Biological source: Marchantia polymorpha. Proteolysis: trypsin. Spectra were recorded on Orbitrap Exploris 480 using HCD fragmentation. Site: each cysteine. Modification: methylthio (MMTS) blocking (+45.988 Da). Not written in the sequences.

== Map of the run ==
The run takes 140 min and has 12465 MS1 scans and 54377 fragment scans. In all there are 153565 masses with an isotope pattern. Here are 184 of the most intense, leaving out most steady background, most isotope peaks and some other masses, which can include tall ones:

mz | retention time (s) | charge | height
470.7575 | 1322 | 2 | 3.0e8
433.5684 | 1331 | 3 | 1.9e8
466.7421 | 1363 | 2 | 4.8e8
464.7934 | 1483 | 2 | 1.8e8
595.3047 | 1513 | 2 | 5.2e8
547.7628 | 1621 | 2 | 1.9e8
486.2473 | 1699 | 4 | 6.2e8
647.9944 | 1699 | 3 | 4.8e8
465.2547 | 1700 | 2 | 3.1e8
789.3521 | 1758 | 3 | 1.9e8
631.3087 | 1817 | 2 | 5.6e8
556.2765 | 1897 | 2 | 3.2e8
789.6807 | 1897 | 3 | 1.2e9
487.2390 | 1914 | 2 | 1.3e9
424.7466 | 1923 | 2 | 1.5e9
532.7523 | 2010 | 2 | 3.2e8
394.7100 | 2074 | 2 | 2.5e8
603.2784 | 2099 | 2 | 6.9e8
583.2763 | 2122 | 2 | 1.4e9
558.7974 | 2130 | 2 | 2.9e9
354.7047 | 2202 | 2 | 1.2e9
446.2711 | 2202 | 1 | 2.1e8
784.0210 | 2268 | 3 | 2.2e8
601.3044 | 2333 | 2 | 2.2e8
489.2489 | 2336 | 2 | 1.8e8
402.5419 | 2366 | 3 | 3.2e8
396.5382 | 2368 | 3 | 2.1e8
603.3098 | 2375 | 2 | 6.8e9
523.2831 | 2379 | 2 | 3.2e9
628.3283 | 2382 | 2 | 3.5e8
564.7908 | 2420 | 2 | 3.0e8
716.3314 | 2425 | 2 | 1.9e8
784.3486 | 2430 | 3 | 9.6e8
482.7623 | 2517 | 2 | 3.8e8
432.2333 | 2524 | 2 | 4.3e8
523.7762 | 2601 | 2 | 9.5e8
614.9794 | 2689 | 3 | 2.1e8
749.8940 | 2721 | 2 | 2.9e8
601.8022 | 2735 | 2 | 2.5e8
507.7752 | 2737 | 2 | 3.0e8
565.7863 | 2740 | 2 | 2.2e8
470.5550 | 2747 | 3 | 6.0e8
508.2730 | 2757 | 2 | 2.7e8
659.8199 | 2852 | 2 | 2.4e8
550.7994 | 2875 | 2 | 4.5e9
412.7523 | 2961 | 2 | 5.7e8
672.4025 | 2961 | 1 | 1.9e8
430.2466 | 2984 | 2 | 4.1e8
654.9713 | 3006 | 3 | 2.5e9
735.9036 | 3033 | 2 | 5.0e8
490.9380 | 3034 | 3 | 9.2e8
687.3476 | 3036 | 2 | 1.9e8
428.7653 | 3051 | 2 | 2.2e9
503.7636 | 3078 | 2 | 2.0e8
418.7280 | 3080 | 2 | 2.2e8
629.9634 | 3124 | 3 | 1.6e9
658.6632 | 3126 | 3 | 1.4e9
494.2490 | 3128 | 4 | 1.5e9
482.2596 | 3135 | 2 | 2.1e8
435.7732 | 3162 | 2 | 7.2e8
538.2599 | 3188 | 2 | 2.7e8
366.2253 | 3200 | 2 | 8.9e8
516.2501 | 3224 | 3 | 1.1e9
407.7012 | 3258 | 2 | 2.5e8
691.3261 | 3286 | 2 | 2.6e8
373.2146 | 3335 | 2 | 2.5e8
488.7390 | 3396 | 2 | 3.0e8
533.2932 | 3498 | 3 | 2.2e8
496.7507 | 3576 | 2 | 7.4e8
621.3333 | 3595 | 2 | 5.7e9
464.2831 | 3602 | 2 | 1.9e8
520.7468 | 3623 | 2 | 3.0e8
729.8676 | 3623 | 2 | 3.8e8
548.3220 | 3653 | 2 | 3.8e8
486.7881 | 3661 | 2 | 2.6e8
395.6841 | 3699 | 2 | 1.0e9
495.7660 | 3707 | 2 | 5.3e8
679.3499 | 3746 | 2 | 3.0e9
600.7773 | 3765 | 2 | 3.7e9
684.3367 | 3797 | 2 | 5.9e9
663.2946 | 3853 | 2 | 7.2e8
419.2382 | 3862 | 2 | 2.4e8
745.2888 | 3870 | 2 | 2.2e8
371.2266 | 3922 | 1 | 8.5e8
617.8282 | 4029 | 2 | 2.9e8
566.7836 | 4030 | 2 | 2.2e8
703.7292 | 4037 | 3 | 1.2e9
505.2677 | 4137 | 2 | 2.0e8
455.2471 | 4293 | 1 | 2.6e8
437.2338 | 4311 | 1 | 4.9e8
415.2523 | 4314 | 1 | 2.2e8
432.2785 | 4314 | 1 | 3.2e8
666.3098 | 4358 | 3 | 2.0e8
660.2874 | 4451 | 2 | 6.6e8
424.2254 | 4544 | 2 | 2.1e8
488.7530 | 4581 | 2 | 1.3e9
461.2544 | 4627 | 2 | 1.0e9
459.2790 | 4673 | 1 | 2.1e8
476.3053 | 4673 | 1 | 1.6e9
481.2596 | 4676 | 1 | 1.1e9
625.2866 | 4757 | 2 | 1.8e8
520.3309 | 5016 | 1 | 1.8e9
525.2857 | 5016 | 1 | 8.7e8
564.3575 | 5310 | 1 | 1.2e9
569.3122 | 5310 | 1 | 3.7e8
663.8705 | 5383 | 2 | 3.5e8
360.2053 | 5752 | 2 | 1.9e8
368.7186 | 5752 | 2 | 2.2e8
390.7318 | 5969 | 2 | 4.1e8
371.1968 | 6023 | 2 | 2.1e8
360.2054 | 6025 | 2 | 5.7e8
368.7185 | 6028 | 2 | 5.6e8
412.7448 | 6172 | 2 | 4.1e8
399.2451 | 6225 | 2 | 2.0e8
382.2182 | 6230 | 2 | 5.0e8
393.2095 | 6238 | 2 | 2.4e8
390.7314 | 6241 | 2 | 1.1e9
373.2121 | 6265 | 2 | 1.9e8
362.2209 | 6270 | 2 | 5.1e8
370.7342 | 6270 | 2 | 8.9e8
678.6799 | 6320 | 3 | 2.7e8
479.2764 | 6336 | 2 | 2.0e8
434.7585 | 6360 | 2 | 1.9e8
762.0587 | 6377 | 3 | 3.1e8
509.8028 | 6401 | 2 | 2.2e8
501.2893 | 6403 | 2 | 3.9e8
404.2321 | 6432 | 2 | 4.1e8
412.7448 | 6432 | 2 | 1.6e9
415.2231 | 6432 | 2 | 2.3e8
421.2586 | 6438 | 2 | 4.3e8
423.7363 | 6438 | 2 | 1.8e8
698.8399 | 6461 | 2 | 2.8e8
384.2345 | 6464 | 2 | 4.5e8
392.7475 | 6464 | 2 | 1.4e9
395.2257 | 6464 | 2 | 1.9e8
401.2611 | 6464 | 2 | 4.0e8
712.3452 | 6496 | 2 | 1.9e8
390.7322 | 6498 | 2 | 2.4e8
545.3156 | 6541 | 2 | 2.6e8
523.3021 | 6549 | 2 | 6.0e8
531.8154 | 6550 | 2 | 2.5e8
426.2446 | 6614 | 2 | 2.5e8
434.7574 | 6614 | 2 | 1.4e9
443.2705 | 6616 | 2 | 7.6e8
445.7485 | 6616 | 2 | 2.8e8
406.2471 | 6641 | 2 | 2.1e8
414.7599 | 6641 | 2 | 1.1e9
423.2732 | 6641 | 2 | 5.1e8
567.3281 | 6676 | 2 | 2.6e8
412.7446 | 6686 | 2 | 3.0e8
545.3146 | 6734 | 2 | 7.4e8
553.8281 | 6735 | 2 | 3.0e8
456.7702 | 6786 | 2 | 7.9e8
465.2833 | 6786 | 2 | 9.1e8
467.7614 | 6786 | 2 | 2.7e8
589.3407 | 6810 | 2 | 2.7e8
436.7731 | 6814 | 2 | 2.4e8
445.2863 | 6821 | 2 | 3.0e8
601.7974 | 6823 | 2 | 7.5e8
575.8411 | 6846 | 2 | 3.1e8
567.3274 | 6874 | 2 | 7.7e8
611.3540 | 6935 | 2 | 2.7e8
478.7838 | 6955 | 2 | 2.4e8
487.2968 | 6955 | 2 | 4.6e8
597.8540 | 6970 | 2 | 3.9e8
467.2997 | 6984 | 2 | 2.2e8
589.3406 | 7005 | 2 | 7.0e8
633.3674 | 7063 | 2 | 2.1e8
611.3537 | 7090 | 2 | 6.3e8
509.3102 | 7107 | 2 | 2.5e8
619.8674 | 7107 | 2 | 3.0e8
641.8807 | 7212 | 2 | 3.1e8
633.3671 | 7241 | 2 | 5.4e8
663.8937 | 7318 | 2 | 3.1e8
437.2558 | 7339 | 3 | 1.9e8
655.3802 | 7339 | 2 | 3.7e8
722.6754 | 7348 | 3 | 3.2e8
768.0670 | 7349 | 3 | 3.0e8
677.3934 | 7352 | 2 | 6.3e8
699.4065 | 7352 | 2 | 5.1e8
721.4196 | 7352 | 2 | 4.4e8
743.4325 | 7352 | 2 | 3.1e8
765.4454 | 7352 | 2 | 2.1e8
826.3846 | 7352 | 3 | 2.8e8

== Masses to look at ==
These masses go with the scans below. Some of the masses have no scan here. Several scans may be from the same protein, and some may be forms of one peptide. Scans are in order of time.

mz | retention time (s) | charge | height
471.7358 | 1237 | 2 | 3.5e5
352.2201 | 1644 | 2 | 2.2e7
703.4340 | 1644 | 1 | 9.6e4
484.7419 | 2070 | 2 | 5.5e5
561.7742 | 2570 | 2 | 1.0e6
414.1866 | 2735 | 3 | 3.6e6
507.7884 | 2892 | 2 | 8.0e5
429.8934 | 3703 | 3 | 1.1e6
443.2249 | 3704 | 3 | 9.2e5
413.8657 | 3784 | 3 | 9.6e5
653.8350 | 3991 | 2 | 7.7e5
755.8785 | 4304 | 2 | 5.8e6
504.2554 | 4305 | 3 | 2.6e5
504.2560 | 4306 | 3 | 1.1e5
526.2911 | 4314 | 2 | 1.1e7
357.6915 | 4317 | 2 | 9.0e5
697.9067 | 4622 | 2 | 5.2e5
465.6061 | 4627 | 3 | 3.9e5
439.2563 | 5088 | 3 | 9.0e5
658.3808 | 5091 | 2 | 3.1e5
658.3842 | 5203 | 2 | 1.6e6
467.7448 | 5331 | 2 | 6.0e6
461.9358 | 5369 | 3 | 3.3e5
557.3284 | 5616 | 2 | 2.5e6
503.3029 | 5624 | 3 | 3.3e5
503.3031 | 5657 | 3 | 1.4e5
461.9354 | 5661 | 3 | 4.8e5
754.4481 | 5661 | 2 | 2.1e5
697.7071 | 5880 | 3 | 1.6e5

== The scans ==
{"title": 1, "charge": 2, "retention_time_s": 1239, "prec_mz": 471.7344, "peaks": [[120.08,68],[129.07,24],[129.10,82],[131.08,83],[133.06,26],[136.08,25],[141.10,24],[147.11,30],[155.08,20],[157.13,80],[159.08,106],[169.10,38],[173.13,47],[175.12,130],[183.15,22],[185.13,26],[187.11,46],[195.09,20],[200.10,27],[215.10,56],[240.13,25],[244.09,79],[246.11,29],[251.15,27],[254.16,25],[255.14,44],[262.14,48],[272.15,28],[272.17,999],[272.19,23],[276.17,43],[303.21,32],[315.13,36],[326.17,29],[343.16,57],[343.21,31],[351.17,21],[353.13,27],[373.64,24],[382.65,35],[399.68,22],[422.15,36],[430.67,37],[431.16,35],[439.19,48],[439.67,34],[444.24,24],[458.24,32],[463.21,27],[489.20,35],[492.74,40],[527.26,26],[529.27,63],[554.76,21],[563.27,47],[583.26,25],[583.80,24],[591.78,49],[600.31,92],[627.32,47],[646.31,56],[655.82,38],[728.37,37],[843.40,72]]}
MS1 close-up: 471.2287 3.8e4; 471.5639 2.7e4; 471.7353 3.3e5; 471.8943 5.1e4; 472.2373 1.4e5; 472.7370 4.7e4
Rank 1: VDQAAADPR [99%]
Fragment ions:
175.12 → y1
187.11 → a2
200.10 → internal-QA
215.10 → b2
244.09 → internal-DQ
254.16 → y2-H2O
255.14 → y2-NH3
272.17 → y2
315.13 → internal-DQA
343.16 → b3
458.24 → y4
529.27 → y5
600.31 → y6
728.37 → y7
843.40 → y8

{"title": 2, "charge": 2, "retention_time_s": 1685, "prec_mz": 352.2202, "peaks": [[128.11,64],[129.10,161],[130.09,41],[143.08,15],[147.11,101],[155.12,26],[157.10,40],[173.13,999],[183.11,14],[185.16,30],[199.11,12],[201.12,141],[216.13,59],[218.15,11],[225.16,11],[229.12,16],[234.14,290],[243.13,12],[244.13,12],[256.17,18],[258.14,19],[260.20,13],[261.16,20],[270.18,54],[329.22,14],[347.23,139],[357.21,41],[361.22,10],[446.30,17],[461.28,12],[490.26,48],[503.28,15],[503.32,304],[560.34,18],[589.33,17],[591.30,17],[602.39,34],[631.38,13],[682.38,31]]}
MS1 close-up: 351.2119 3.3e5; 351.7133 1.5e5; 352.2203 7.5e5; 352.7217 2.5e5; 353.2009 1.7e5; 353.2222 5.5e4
Rank 1: TVGVISK [99%]
Fragment ions:
129.10 → y1-H2O
130.09 → y1-NH3
147.11 → y1
157.10 → internal-VG
173.13 → a2
183.11 → b2-H2O
201.12 → b2
216.13 → y2-H2O
234.14 → y2
256.17 → internal-VGV
258.14 → b3
270.18 → internal-GVI
329.22 → y3-H2O
347.23 → y3
357.21 → b4
446.30 → y4
503.32 → y5
602.39 → y6

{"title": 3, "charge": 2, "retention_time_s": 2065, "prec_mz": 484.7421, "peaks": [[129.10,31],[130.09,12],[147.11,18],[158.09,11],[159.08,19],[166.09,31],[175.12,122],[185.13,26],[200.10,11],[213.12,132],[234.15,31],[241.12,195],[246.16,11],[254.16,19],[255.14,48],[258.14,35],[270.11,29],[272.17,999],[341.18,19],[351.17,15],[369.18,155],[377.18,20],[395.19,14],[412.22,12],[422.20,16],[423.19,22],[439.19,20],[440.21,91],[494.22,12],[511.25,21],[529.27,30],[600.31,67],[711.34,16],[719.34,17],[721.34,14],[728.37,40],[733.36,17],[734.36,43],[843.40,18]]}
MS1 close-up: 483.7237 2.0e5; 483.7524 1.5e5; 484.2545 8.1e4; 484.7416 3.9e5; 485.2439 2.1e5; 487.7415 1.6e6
Against scan 1, this peptide measures about 26.02 Da heavier. Recurring here: that scan's y1, y2, y5, y6, y7 and y8. Shifted by that mass: that scan's b2 to 241.12, b3 to 369.18.
Rank 1: [Delta:H(2)C(2)]-VDQAAADPR [85%]
Fragment ions:
158.09 → y1-NH3
175.12 → y1
200.10 → internal-QA
213.12 → a2
241.12 → b2
254.16 → y2-H2O
255.14 → y2-NH3
272.17 → y2
341.18 → a3
351.17 → b3-H2O
369.18 → b3
412.22 → a4
422.20 → y8++
423.19 → b4-NH3
440.21 → b4
494.22 → b5-NH3
511.25 → b5
529.27 → y5
600.31 → y6
711.34 → y7-NH3
728.37 → y7
843.40 → y8

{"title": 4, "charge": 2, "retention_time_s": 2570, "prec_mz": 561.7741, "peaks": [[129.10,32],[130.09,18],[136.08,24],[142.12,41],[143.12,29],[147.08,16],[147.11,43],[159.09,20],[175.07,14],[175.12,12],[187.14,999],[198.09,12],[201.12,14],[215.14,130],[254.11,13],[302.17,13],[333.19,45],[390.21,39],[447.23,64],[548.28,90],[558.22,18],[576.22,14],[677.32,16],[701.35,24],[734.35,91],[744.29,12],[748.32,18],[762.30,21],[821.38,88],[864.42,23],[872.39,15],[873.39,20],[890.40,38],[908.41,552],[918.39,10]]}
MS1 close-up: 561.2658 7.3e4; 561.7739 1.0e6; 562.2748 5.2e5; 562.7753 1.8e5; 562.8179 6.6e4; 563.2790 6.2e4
Rank 1: TISSGETGGWK [99%]
Fragment ions:
129.10 → y1-H2O
130.09 → y1-NH3
147.08 → internal-SS-CO
147.11 → y1
159.09 → immonium W
175.07 → internal-SS
187.14 → a2
201.12 → internal-IS
215.14 → b2
302.17 → b3
333.19 → y2
390.21 → y3
447.23 → y4
548.28 → y5
677.32 → y6
734.35 → y7
821.38 → y8
890.40 → y9-H2O
908.41 → y9

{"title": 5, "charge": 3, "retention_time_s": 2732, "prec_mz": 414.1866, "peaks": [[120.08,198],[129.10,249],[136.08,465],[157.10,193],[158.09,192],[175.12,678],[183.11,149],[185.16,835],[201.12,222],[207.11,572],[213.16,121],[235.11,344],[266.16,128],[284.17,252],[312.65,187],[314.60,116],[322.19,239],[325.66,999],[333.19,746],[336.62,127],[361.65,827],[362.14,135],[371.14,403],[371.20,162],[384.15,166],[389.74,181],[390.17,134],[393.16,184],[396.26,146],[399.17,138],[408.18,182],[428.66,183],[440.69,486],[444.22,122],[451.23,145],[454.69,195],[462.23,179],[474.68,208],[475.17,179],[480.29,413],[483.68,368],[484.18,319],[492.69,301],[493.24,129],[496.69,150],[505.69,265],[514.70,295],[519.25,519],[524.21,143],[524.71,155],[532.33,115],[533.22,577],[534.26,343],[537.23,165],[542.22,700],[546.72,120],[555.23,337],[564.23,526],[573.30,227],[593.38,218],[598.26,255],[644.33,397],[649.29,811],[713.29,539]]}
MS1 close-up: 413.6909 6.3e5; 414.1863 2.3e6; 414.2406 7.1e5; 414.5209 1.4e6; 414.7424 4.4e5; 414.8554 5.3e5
Rank 1: LVQDLDGEGTR + a calcium ion in place of two protons (+37.947 Da) (site open) [90%]
Fragment ions:
158.09 → y1-NH3
175.12 → y1
185.16 → a2
213.16 → b2
333.19 → y3
336.62 → y6++
384.15 → y7-H2O++
393.16 → y7++
408.18 → p-H2O+++
444.22 → y4-H2O
462.23 → y4
505.69 → y9-H2O++
514.70 → y9++
519.25 → y5
555.23 → y10-H2O++
564.23 → y10++

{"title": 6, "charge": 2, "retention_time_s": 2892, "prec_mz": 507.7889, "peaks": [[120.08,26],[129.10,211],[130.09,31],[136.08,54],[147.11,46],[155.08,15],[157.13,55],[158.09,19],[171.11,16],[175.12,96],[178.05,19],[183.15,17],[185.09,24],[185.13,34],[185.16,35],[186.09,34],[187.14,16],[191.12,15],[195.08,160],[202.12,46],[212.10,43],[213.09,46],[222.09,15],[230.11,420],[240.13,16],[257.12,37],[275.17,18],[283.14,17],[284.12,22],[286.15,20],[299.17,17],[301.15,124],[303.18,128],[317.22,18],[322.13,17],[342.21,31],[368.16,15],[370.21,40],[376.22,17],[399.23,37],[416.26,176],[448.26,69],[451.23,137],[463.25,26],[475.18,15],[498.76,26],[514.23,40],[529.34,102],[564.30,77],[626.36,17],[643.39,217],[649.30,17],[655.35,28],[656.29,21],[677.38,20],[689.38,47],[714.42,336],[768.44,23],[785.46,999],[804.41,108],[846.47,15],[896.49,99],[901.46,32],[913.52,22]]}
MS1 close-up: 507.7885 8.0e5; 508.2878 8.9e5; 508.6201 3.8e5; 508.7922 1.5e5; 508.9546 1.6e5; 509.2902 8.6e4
Rank 1: TQAANILGAR [99%]
Fragment ions:
158.09 → y1-NH3
171.11 → internal-LG
175.12 → y1
186.09 → internal-AN
202.12 → a2
212.10 → b2-H2O
213.09 → b2-NH3
230.11 → b2
257.12 → internal-AAN
283.14 → b3-H2O
284.12 → b3-NH3
286.15 → y3-NH3
299.17 → internal-ANI
301.15 → b3
303.18 → y3
370.21 → internal-AANI
399.23 → y4-NH3
416.26 → y4
529.34 → y5
626.36 → y6-NH3
643.39 → y6
714.42 → y7
768.44 → y8-NH3
785.46 → y8
896.49 → y9-NH3
913.52 → y9

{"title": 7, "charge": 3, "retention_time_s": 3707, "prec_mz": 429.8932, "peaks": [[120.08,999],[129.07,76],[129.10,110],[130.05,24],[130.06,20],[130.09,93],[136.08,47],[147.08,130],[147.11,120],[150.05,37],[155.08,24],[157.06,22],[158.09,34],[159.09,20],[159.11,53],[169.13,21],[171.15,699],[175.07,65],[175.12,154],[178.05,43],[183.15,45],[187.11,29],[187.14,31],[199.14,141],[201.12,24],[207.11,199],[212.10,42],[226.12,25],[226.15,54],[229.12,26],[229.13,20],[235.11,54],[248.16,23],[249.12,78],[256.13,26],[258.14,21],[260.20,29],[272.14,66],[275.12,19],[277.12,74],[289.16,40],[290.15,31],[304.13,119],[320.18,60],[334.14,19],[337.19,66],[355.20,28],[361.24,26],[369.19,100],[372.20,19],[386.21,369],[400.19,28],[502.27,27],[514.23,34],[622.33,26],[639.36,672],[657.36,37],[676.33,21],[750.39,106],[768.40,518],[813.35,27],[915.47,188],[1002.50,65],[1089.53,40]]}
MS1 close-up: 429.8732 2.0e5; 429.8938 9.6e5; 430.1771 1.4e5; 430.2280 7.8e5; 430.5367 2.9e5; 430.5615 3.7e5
Rank 1: VVSSFEGT[Dehydrated]LPNR [85%]
Fragment ions:
120.08 → immonium F
147.08 → internal-SS-CO
157.06 → internal-SS-H2O
158.09 → y1-NH3
159.11 → internal-VS-CO
171.15 → a2
175.07 → internal-SS
175.12 → y1
187.11 → internal-VS
199.14 → b2
207.11 → internal-SF-CO
212.10 → internal-PN
235.11 → internal-SF
249.12 → internal-FE-CO
272.14 → y2-NH3
277.12 → internal-FE
289.16 → y2
320.18 → y6++
334.14 → internal-FEG
355.20 → b4-H2O
369.19 → y3-NH3
386.21 → y3
502.27 → b5-H2O
622.33 → y6-NH3
639.36 → y6
750.39 → y7-H2O
768.40 → y7
915.47 → y8
1002.50 → y9
1089.53 → y10

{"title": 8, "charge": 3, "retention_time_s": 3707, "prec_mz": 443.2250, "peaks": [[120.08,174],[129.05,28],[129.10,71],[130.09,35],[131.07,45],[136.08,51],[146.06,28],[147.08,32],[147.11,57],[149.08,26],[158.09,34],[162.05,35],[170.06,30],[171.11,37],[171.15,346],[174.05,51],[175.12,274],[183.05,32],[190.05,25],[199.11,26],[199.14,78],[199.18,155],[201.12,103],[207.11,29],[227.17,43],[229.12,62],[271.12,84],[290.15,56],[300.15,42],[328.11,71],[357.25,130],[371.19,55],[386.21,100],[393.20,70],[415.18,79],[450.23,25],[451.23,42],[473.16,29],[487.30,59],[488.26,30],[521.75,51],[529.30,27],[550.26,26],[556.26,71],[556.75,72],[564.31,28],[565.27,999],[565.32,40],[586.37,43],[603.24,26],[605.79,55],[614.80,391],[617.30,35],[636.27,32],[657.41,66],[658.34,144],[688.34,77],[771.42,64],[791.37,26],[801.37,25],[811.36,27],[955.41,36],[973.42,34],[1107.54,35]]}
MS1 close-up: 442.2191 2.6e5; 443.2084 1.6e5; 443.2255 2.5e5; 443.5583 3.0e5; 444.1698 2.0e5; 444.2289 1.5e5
Rank 1: VVSSFEGTLPNR with a sodium ion in place of a proton (+21.982 Da); the site is not settled [30%]
Fragment ions:
120.08 → immonium F
158.09 → y1-NH3
171.15 → a2
175.12 → y1
199.14 → b2
386.21 → y3
473.16 → internal-SSFE[Cation:Na]
521.75 → y9++
556.26 → y10-H2O++
556.75 → y10-NH3++
565.27 → y10++
605.79 → y11-H2O++
614.80 → y11++
791.37 → y7-NH3
811.36 → b8-H2O

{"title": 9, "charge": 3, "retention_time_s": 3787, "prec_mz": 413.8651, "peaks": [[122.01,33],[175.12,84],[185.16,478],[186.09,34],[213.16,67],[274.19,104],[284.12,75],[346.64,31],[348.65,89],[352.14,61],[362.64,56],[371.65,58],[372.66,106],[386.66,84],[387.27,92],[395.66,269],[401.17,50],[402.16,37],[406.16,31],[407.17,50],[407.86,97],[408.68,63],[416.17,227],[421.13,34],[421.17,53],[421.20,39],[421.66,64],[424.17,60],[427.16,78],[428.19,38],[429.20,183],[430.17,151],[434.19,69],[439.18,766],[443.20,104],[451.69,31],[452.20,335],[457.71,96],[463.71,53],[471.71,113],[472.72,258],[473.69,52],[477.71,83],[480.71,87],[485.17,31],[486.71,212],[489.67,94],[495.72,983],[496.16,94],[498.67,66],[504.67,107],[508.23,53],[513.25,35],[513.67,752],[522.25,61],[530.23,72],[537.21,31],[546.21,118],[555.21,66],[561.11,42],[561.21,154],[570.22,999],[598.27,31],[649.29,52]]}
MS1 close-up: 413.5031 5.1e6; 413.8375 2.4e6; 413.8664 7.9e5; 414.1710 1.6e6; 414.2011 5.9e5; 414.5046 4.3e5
Rank 1: unassigned

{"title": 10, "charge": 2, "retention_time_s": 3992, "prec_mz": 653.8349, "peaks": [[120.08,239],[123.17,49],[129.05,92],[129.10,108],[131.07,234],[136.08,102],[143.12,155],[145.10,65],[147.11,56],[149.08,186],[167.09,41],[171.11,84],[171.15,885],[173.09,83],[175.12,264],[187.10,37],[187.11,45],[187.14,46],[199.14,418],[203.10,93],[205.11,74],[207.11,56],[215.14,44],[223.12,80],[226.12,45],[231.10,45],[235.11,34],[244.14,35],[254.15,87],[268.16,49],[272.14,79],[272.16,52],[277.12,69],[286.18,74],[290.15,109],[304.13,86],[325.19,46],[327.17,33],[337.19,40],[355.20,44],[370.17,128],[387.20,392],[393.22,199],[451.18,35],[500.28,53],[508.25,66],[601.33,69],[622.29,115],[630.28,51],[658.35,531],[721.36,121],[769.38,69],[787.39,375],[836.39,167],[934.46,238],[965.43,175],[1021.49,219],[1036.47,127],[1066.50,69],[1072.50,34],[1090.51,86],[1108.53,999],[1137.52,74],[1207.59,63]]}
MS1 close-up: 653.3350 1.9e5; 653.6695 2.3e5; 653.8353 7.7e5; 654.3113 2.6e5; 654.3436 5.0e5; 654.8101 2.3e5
Relative to scan 7, the neutral mass is about 19.00 Da heavier. Shared peaks include scan 7's b2 and y1. Shifted by that mass: that scan's y6 to 658.35, y7 to 787.39, y8 to 934.46, y9 to 1021.49, y10 to 1108.53.
Rank 1: VVSSFEGTLPN[Deamidated]R [98%]
Fragment ions:
120.08 → immonium F
171.15 → a2
175.12 → y1
187.11 → internal-VS
187.14 → internal-TL-CO
199.14 → b2
207.11 → internal-SF-CO
215.14 → internal-TL
235.11 → internal-SF
254.15 → internal-GTL-H2O
268.16 → b3-H2O
272.14 → y2-H2O
272.16 → internal-GTL
277.12 → internal-FE
286.18 → b3
290.15 → y2
355.20 → b4-H2O
370.17 → y3-NH3
387.20 → y3
451.18 → internal-SSFE
500.28 → y4
601.33 → y5
658.35 → y6
769.38 → y7-H2O
787.39 → y7
934.46 → y8
1021.49 → y9
1090.51 → y10-H2O
1108.53 → y10
1207.59 → y11

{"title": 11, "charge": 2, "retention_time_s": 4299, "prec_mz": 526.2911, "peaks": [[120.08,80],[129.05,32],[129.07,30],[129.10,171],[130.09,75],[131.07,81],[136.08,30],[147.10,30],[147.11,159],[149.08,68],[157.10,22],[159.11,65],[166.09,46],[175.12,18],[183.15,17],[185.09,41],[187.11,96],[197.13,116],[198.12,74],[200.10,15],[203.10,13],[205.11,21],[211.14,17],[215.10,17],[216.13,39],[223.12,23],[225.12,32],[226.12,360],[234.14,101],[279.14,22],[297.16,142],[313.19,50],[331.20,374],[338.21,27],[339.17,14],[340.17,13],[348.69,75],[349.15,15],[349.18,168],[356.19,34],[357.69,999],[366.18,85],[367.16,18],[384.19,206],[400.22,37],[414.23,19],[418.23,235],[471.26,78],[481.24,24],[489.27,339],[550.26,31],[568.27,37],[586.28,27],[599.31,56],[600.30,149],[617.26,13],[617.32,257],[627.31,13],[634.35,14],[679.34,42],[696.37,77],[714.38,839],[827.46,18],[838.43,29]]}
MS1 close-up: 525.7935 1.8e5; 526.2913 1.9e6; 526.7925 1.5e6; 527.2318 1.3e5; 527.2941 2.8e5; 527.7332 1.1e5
Rank 1: [Gln->pyro-Glu]-QILPQASPSK [99%]
Fragment ions:
129.10 → y1-H2O
130.09 → y1-NH3
147.11 → y1
157.10 → internal-SP-CO
183.15 → internal-LP-CO
185.09 → internal-SP
197.13 → a2
198.12 → internal-PQ-CO
200.10 → internal-QA
211.14 → internal-LP
216.13 → y2-H2O
225.12 → b2
226.12 → internal-PQ
234.14 → y2
297.16 → internal-PQA
313.19 → y3-H2O
331.20 → y3
338.21 → b3
348.69 → y7-H2O++
349.18 → y7-NH3++
357.69 → y7++
384.19 → internal-PQAS
400.22 → y4-H2O
414.23 → y8++
418.23 → y4
471.26 → y5-H2O
481.24 → internal-PQASP
489.27 → y5
568.27 → internal-PQASPS
599.31 → y6-H2O
600.30 → y6-NH3
617.32 → y6
634.35 → b6
696.37 → y7-H2O
714.38 → y7
827.46 → y8

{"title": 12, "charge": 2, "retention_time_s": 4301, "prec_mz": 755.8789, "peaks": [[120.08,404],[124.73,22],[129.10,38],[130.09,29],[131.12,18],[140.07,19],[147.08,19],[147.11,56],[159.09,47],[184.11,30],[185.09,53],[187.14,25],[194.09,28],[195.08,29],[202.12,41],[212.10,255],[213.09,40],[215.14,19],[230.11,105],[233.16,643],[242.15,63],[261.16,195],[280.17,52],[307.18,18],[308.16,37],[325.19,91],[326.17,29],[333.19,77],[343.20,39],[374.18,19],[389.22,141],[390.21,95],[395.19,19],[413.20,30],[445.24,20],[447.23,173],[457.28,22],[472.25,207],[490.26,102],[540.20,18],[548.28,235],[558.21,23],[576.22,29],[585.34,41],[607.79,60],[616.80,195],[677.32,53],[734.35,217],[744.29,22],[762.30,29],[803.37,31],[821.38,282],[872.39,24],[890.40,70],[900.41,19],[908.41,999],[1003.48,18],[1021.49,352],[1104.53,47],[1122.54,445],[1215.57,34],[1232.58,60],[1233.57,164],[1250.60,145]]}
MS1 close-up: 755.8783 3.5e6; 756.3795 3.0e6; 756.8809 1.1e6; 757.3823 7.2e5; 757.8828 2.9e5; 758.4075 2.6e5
Compared with scan 4, this peptide measures about 388.21 Da heavier. Shared peaks include that scan's y2, y3, y4, y5, y6, y7, y8 and y9.
Rank 1: FIQTISSGETGGWK [99%]
Fragment ions:
120.08 → immonium F
129.10 → y1-H2O
130.09 → y1-NH3
147.11 → y1
159.09 → immonium W
187.14 → internal-TI-CO
202.12 → internal-QT-CO
212.10 → internal-QT-H2O
215.14 → internal-TI
230.11 → internal-QT
233.16 → a2
242.15 → internal-IQ
261.16 → b2
325.19 → internal-IQT-H2O
333.19 → y2
343.20 → internal-IQT
389.22 → b3
390.21 → y3
447.23 → y4
472.25 → b4-H2O
490.26 → b4
548.28 → y5
585.34 → b5-H2O
616.80 → y12-H2O++
677.32 → y6
734.35 → y7
803.37 → y8-H2O
821.38 → y8
890.40 → y9-H2O
908.41 → y9
1003.48 → y10-H2O
1021.49 → y10
1104.53 → b11-NH3
1122.54 → y11
1232.58 → y12-H2O
1233.57 → y12-NH3
1250.60 → y12

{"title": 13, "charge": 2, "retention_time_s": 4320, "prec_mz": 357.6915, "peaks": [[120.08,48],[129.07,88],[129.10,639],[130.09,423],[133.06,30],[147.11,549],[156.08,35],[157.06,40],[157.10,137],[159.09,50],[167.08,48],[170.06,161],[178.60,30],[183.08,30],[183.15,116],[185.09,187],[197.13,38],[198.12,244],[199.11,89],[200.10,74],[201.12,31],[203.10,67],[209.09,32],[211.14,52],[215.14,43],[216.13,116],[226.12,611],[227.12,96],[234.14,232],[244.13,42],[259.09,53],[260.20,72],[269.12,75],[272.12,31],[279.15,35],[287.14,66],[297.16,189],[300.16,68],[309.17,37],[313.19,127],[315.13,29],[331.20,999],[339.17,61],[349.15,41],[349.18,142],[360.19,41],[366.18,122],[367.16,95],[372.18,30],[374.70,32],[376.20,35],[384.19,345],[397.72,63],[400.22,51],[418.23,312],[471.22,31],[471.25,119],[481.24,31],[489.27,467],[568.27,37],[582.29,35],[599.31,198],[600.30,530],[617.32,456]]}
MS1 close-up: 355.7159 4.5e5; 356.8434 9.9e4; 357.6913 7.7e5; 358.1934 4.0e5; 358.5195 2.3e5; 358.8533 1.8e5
Compared with scan 11, the neutral mass is about 337.20 Da lighter. The peaks in common include that scan's y1, y2, y3, y4, y5 and y6. Shifted by that mass: scan 11's b6 to 297.16 (b3 here).
Rank 1: PQASPSK [99%]
Fragment ions:
129.10 → y1-H2O
130.09 → y1-NH3
147.11 → y1
157.10 → internal-SP-CO
167.08 → internal-SP-H2O
185.09 → internal-SP
198.12 → a2
200.10 → internal-QA
209.09 → b2-NH3
216.13 → y2-H2O
226.12 → b2
234.14 → y2
269.12 → internal-QAS-H2O
272.12 → internal-SPS
279.15 → b3-H2O
287.14 → internal-QAS
297.16 → b3
300.16 → y6-H2O++
309.17 → y6++
313.19 → y3-H2O
331.20 → y3
349.18 → p-NH3++
366.18 → b4-H2O
367.16 → b4-NH3
384.19 → b4
400.22 → y4-H2O
418.23 → y4
471.25 → y5-H2O
481.24 → b5
489.27 → y5
568.27 → b6
599.31 → y6-H2O
600.30 → y6-NH3
617.32 → y6

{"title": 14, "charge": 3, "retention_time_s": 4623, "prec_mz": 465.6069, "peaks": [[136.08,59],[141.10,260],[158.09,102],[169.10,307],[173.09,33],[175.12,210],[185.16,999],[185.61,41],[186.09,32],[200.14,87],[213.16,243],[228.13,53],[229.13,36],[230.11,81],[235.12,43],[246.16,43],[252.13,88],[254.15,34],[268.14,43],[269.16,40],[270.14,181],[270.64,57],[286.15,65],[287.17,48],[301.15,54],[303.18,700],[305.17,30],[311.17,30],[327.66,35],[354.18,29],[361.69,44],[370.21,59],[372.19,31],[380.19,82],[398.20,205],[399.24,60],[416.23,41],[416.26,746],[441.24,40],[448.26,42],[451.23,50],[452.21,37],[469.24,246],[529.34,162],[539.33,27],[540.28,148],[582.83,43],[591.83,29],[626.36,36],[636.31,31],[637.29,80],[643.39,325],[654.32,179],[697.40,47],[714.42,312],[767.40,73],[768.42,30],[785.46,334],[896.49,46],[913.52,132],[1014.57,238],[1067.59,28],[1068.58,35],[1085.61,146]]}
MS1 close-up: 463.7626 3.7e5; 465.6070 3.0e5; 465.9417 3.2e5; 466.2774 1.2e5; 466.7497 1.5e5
Relative to scan 6, this peptide measures about 380.24 Da heavier. The peaks in common include scan 6's y1, y3, y4, y5, y6, y7, y8 and y9.
Rank 1: VIPATQAANILGAR [99%]
Fragment ions:
141.10 → internal-PA-CO
158.09 → y1-NH3
169.10 → internal-PA
173.09 → internal-AT
175.12 → y1
185.16 → a2
186.09 → internal-AN
200.14 → internal-NI-CO
213.16 → b2
228.13 → internal-NI
229.13 → y2-NH3
230.11 → internal-TQ
246.16 → y2
252.13 → internal-PAT-H2O
270.14 → internal-PAT
286.15 → y3-NH3
301.15 → internal-ATQ
303.18 → y3
370.21 → internal-AANI
372.19 → internal-ATQA
398.20 → internal-PATQ
399.24 → y4-NH3
416.26 → y4
469.24 → internal-PATQA
529.34 → y5
540.28 → internal-PATQAA
582.83 → y12-H2O++
591.83 → y12++
626.36 → y6-NH3
643.39 → y6
697.40 → y7-NH3
714.42 → y7
785.46 → y8
896.49 → y9-NH3
913.52 → y9
1014.57 → y10
1067.59 → y11-H2O
1068.58 → y11-NH3
1085.61 → y11

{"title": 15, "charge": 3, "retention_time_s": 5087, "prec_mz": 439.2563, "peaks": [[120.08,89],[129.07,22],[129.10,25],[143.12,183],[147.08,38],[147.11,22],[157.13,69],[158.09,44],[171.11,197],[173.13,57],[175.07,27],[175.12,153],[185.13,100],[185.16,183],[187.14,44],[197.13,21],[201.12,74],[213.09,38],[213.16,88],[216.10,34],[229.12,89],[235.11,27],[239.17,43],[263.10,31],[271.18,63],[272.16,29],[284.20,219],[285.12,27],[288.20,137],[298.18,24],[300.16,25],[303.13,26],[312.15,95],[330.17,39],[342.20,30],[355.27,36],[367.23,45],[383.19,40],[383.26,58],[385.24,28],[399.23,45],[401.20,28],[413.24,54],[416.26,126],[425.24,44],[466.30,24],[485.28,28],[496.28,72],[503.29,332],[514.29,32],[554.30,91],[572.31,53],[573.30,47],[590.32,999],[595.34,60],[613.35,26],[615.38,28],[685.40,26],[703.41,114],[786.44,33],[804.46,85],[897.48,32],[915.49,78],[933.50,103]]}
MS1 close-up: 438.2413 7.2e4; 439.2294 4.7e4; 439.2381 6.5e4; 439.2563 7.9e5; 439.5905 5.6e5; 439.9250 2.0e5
Rank 1: VALVETLSSQIR [99%]
Fragment ions:
143.12 → a2
147.08 → internal-SS-CO
157.13 → internal-AL-CO
158.09 → y1-NH3
171.11 → b2
173.13 → internal-LS-CO
175.07 → internal-SS
175.12 → y1
185.13 → internal-AL
185.16 → internal-LV-CO
201.12 → internal-LS
213.16 → internal-LV
216.10 → internal-SQ
229.12 → internal-VE
271.18 → y2-NH3
284.20 → b3
285.12 → internal-SSQ-H2O
288.20 → y2
303.13 → internal-SSQ
312.15 → internal-VET-H2O
330.17 → internal-VET
342.20 → internal-LVE
355.27 → a4
383.26 → b4
399.23 → y3-NH3
413.24 → internal-ALVE
416.26 → y3
485.28 → y4-H2O
503.29 → y4
572.31 → y5-H2O
573.30 → y5-NH3
590.32 → y5
595.34 → b6-H2O
613.35 → b6
685.40 → y6-H2O
703.41 → y6
786.44 → y7-H2O
804.46 → y7
915.49 → y8-H2O
933.50 → y8

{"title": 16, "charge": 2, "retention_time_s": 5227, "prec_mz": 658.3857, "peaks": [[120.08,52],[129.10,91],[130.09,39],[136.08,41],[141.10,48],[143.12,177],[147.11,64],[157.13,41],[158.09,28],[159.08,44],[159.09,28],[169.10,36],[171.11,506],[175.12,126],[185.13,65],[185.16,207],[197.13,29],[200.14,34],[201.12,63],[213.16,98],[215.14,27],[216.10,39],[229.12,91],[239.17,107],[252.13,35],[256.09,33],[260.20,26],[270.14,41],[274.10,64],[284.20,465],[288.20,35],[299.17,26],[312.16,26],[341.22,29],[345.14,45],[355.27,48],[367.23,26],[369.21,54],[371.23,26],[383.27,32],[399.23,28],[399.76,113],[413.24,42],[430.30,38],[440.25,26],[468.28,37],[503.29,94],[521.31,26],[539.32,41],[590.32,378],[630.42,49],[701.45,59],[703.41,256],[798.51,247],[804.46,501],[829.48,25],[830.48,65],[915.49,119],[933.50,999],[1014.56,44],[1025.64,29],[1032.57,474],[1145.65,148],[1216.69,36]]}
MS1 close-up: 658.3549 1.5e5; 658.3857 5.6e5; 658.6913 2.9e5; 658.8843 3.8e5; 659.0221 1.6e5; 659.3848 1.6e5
Same neutral mass as scan 15, at another charge, but 2 min later. Recurring here: that scan's b4, y1, y2, y4, y5, y6, y7 and y8.
Rank 1: VALVETLSSQIR [90%]
Fragment ions:
143.12 → a2
157.13 → internal-AL-CO
158.09 → y1-NH3
171.11 → b2
175.12 → y1
185.13 → internal-AL
185.16 → internal-LV-CO
197.13 → internal-TL-H2O
201.12 → internal-LS
213.16 → internal-LV
215.14 → internal-TL
216.10 → internal-SQ
229.12 → internal-VE
284.20 → b3
288.20 → y2
355.27 → a4
383.27 → b4
413.24 → internal-ALVE
503.29 → y4
590.32 → y5
703.41 → y6
804.46 → y7
915.49 → y8-H2O
933.50 → y8
1014.56 → y9-H2O
1032.57 → y9
1145.65 → y10
1216.69 → y11

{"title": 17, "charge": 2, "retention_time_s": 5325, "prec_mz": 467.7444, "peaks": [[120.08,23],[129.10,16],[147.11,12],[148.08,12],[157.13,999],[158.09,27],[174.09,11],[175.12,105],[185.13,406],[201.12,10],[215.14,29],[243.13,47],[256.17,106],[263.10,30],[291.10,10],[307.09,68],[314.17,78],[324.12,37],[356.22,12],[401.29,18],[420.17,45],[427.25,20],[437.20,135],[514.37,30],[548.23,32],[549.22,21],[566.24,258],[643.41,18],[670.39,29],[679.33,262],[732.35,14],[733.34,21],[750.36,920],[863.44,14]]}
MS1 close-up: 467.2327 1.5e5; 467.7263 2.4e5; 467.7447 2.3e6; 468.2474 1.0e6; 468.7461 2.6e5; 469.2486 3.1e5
Rank 1: AIALELCR [99%]
Fragment ions:
157.13 → a2
158.09 → y1-NH3
175.12 → y1
185.13 → b2
215.14 → internal-LE-CO
243.13 → internal-LE
256.17 → b3
307.09 → y2-NH3
314.17 → internal-ALE
324.12 → y2
356.22 → internal-LEL
420.17 → y3-NH3
427.25 → internal-IALE
437.20 → y3
548.23 → y4-H2O
549.22 → y4-NH3
566.24 → y4
679.33 → y5
732.35 → y6-H2O
733.34 → y6-NH3
750.36 → y6
863.44 → y7

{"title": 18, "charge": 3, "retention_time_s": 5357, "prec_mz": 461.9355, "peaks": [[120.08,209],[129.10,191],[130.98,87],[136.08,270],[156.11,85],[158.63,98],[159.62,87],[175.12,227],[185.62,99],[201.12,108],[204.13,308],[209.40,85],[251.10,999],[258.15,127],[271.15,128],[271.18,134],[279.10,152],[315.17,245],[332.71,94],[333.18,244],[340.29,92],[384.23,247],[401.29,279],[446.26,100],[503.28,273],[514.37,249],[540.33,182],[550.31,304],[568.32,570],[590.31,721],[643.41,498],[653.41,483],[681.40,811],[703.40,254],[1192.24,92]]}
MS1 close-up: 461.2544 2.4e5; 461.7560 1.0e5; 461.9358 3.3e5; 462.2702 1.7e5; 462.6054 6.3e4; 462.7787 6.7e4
Rank 1: NRLPSLLSGLEGK [99%]
Fragment ions:
129.10 → y1-H2O
201.12 → internal-SL
204.13 → y2
258.15 → internal-LSG
271.15 → b2
315.17 → y3-H2O
333.18 → y3
384.23 → b3
446.26 → y4
503.28 → y5
540.33 → a5
550.31 → b5-H2O
568.32 → b5
590.31 → y6
653.41 → a6
681.40 → b6
703.40 → y7

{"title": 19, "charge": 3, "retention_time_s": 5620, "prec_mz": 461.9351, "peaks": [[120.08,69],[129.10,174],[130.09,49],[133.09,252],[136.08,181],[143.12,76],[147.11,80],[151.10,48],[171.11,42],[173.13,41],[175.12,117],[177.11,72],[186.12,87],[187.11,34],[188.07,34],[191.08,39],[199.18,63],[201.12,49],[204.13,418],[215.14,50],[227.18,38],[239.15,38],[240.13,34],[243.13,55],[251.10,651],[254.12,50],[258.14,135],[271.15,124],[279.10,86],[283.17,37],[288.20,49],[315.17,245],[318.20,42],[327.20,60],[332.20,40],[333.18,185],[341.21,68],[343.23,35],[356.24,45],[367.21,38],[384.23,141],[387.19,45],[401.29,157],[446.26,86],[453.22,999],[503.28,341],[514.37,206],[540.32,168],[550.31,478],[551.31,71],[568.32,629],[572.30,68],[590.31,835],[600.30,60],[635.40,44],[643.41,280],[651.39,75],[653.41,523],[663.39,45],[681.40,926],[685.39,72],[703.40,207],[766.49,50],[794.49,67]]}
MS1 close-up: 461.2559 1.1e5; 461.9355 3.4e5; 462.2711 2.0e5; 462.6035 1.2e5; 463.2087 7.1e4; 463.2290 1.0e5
Same precursor as scan 18, but 4 min later. Recurring here: that scan's b5, b6, y2, y3, y4, y5, y6 and y7.
Rank 1: NRLPSLLSGLEGK [99%]
Fragment ions:
129.10 → y1-H2O
130.09 → y1-NH3
143.12 → internal-GL-CO
147.11 → y1
171.11 → internal-GL
173.13 → internal-SL-CO
186.12 → y2-H2O
187.11 → y2-NH3
199.18 → internal-LL-CO
201.12 → internal-SL
204.13 → y2
215.14 → internal-LE-CO
227.18 → internal-LL
240.13 → internal-LSG-H2O
243.13 → internal-LE
254.12 → b2-NH3
258.14 → internal-LSG
271.15 → b2
315.17 → y3-H2O
332.20 → b6-H2O++
333.18 → y3
341.21 → b6++
356.24 → a3
367.21 → b3-NH3
384.23 → b3
387.19 → internal-SGLE
446.26 → y4
503.28 → y5
540.32 → a5
550.31 → b5-H2O
568.32 → b5
572.30 → y6-H2O
590.31 → y6
653.41 → a6
663.39 → b6-H2O
681.40 → b6
685.39 → y7-H2O
703.40 → y7
766.49 → a7
794.49 → b7

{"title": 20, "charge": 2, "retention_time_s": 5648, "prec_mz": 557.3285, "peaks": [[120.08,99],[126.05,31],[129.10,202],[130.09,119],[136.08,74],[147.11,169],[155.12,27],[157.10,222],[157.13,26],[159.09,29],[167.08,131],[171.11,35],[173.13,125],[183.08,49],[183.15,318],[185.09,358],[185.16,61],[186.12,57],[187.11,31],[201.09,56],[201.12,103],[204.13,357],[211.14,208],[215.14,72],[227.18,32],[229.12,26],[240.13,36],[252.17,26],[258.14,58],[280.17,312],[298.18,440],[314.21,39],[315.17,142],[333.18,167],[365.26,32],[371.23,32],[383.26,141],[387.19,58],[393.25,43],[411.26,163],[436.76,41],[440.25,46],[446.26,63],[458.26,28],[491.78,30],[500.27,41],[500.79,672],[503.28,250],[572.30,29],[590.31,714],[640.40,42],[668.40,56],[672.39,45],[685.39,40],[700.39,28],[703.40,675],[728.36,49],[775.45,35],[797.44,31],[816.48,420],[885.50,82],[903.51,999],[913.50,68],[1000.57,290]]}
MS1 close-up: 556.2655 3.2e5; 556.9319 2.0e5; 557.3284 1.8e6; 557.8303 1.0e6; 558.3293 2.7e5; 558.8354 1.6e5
Relative to scan 19, this peptide measures about 270.14 Da lighter. Recurring here: scan 19's y1, y2, y3, y4, y5, y6 and y7. Shifted by that mass: that scan's b5 to 298.18 (b3 here), b6 to 411.26 (b4 here).
Rank 1: LPSLLSGLEGK [99%]
Fragment ions:
129.10 → y1-H2O
130.09 → y1-NH3
147.11 → y1
157.10 → internal-PS-CO
167.08 → internal-PS-H2O
171.11 → internal-GL
173.13 → internal-SL-CO
183.15 → a2
185.09 → internal-PS
186.12 → y2-H2O
187.11 → y2-NH3
201.12 → internal-SL
204.13 → y2
211.14 → b2
227.18 → internal-LL
240.13 → internal-LSG-H2O
258.14 → internal-LSG
280.17 → b3-H2O
298.18 → b3
314.21 → internal-SLL
315.17 → y3-H2O
333.18 → y3
371.23 → internal-LLSG
383.26 → a4
387.19 → internal-SGLE
393.25 → b4-H2O
411.26 → b4
446.26 → y4
491.78 → y10-H2O++
500.79 → y10++
503.28 → y5
572.30 → y6-H2O
590.31 → y6
640.40 → a7
668.40 → b7
685.39 → y7-H2O
703.40 → y7
816.48 → y8
885.50 → y9-H2O
903.51 → y9
1000.57 → y10

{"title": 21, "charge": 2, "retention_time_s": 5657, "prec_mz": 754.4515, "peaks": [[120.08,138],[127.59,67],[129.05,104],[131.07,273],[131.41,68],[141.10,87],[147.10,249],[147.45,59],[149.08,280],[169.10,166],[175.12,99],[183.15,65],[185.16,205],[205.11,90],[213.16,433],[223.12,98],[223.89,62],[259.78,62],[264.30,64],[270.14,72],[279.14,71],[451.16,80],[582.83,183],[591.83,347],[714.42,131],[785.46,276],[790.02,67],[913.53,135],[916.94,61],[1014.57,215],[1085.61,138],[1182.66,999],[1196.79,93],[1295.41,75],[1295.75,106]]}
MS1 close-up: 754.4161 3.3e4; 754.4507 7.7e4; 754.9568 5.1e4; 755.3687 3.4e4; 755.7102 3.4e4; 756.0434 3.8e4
Relative to scan 14, the neutral mass is about 113.09 Da heavier. Recurring here: that scan's y1, y7, y8, y9, y10, y11 and y12++.
Rank 1: LVIPATQAANILGAR [99%]
Fragment ions:
141.10 → internal-PA-CO
169.10 → internal-PA
175.12 → y1
185.16 → a2
213.16 → b2
270.14 → internal-PAT
582.83 → y12-H2O++
591.83 → y12++
714.42 → y7
785.46 → y8
913.53 → y9
1014.57 → y10
1085.61 → y11
1182.66 → y12
1295.75 → y13

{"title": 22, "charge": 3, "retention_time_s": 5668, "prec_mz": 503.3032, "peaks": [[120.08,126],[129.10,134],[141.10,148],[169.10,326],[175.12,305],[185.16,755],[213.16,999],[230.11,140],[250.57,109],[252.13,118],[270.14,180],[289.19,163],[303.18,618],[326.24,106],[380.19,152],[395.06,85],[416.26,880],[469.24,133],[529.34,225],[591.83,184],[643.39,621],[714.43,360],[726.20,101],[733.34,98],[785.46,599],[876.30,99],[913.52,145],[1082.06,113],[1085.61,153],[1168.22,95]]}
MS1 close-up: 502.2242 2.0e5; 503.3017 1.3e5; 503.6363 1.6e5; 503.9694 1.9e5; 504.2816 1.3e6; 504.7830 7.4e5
The same neutral mass as scan 21, in a different charge state and at about the same time. Shared peaks include that scan's b2, y1, y7, y8, y9, y11 and y12++.
Rank 1: LVIPATQAANILGAR [99%]
Fragment ions:
141.10 → internal-PA-CO
169.10 → internal-PA
175.12 → y1
185.16 → a2
213.16 → b2
230.11 → internal-TQ
252.13 → internal-PAT-H2O
270.14 → internal-PAT
303.18 → y3
326.24 → b3
416.26 → y4
469.24 → internal-PATQA
529.34 → y5
591.83 → y12++
643.39 → y6
714.43 → y7
785.46 → y8
913.52 → y9
1085.61 → y11

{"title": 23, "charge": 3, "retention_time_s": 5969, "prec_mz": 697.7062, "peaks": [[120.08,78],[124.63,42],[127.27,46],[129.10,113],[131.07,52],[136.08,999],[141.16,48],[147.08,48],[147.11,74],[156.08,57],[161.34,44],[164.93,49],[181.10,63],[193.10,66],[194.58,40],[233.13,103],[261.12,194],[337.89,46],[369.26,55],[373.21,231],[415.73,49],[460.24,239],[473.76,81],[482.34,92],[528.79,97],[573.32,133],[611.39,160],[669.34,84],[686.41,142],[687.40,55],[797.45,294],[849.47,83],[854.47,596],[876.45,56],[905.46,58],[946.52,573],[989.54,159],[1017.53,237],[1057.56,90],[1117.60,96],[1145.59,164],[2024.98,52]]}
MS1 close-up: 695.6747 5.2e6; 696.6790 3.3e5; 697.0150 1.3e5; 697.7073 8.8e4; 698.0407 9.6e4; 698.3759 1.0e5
Rank 1: RLVLEADGYQPYLLSPEK [99%]
Fragment ions:
129.10 → y1-H2O
136.08 → immonium Y
147.11 → y1
233.13 → internal-PY-CO
261.12 → internal-PY
369.26 → b3
373.21 → y3
460.24 → y4
473.76 → y8++
482.34 → b4
528.79 → y9-H2O++
573.32 → y5
611.39 → b5
686.41 → y6
797.45 → b7
849.47 → y7
854.47 → b8
946.52 → y8
989.54 → a9
1017.53 → b9
1057.56 → y9-NH3
1117.60 → a10
1145.59 → b10

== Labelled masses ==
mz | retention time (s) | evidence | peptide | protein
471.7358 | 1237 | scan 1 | VDQAAADPR | dynamin GTPase (A0A176WGT2)
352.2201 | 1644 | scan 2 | TVGVISK | dynamin GTPase (A0A176WGT2)
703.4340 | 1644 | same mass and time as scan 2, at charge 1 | TVGVISK | dynamin GTPase (A0A176WGT2)
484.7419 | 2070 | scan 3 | [Delta:H(2)C(2)]-VDQAAADPR | dynamin GTPase (A0A176WGT2)
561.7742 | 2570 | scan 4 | TISSGETGGWK | dynamin GTPase (A0A176WGT2)
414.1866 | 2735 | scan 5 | LVQDLDGEGTR and a calcium ion in place of two protons (+37.947 Da), position not fixed by the fragments | dynamin GTPase (A0A176WGT2)
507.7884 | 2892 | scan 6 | TQAANILGAR | dynamin GTPase (A0A176WGT2)
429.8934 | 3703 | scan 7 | VVSSFEGT[Dehydrated]LPNR | dynamin GTPase (A0A176WGT2)
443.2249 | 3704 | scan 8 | VVSSFEGTLPNR plus a sodium ion in place of a proton (+21.982 Da), site not determined (only a guess) | dynamin GTPase (A0A176WGT2), if the peptide is right
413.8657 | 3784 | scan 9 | unknown | -
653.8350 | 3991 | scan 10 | VVSSFEGTLPN[Deamidated]R | dynamin GTPase (A0A176WGT2)
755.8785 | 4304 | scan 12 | FIQTISSGETGGWK | dynamin GTPase (A0A176WGT2)
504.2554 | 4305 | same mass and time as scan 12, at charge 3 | FIQTISSGETGGWK | dynamin GTPase (A0A176WGT2)
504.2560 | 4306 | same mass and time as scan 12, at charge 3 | FIQTISSGETGGWK | dynamin GTPase (A0A176WGT2)
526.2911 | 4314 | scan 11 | [Gln->pyro-Glu]-QILPQASPSK | dynamin GTPase (A0A176WGT2)
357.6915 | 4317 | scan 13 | PQASPSK | dynamin GTPase (A0A176WGT2)
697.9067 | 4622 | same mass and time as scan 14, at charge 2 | VIPATQAANILGAR | dynamin GTPase (A0A176WGT2)
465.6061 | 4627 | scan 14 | VIPATQAANILGAR | dynamin GTPase (A0A176WGT2)
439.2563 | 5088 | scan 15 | VALVETLSSQIR | dynamin GTPase (A0A176WGT2)
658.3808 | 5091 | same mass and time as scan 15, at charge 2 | VALVETLSSQIR | dynamin GTPase (A0A176WGT2)
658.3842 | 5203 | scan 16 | VALVETLSSQIR | dynamin GTPase (A0A176WGT2)
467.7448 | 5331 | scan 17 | AIALELCR | dynamin GTPase (A0A176WGT2)
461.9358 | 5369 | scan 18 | NRLPSLLSGLEGK | dynamin GTPase (A0A176WGT2)
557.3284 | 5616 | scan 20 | LPSLLSGLEGK | dynamin GTPase (A0A176WGT2)
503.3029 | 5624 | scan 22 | LVIPATQAANILGAR | dynamin GTPase (A0A176WGT2)
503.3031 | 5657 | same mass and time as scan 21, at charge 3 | LVIPATQAANILGAR | dynamin GTPase (A0A176WGT2)
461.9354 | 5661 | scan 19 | NRLPSLLSGLEGK | dynamin GTPase (A0A176WGT2)
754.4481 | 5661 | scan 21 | LVIPATQAANILGAR | dynamin GTPase (A0A176WGT2)
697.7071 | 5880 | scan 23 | RLVLEADGYQPYLLSPEK | dynamin GTPase (A0A176WGT2)

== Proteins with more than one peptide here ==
- Scans 1, 2, 3, 4, 5, 6, 7, 10, 11, 12, 13, 14, 15, 16, 17, 18, 19, 20, 21, 22 and 23: 16 peptides of dynamin GTPase (AXG93_1838s1110, A0A176WGT2). These scans cover residues 171-185, 189-215, 273-282, 286-297, 302-314, 338-345, 351-376 and 393-410 of its 955 residues. Scan 8 may belong here too.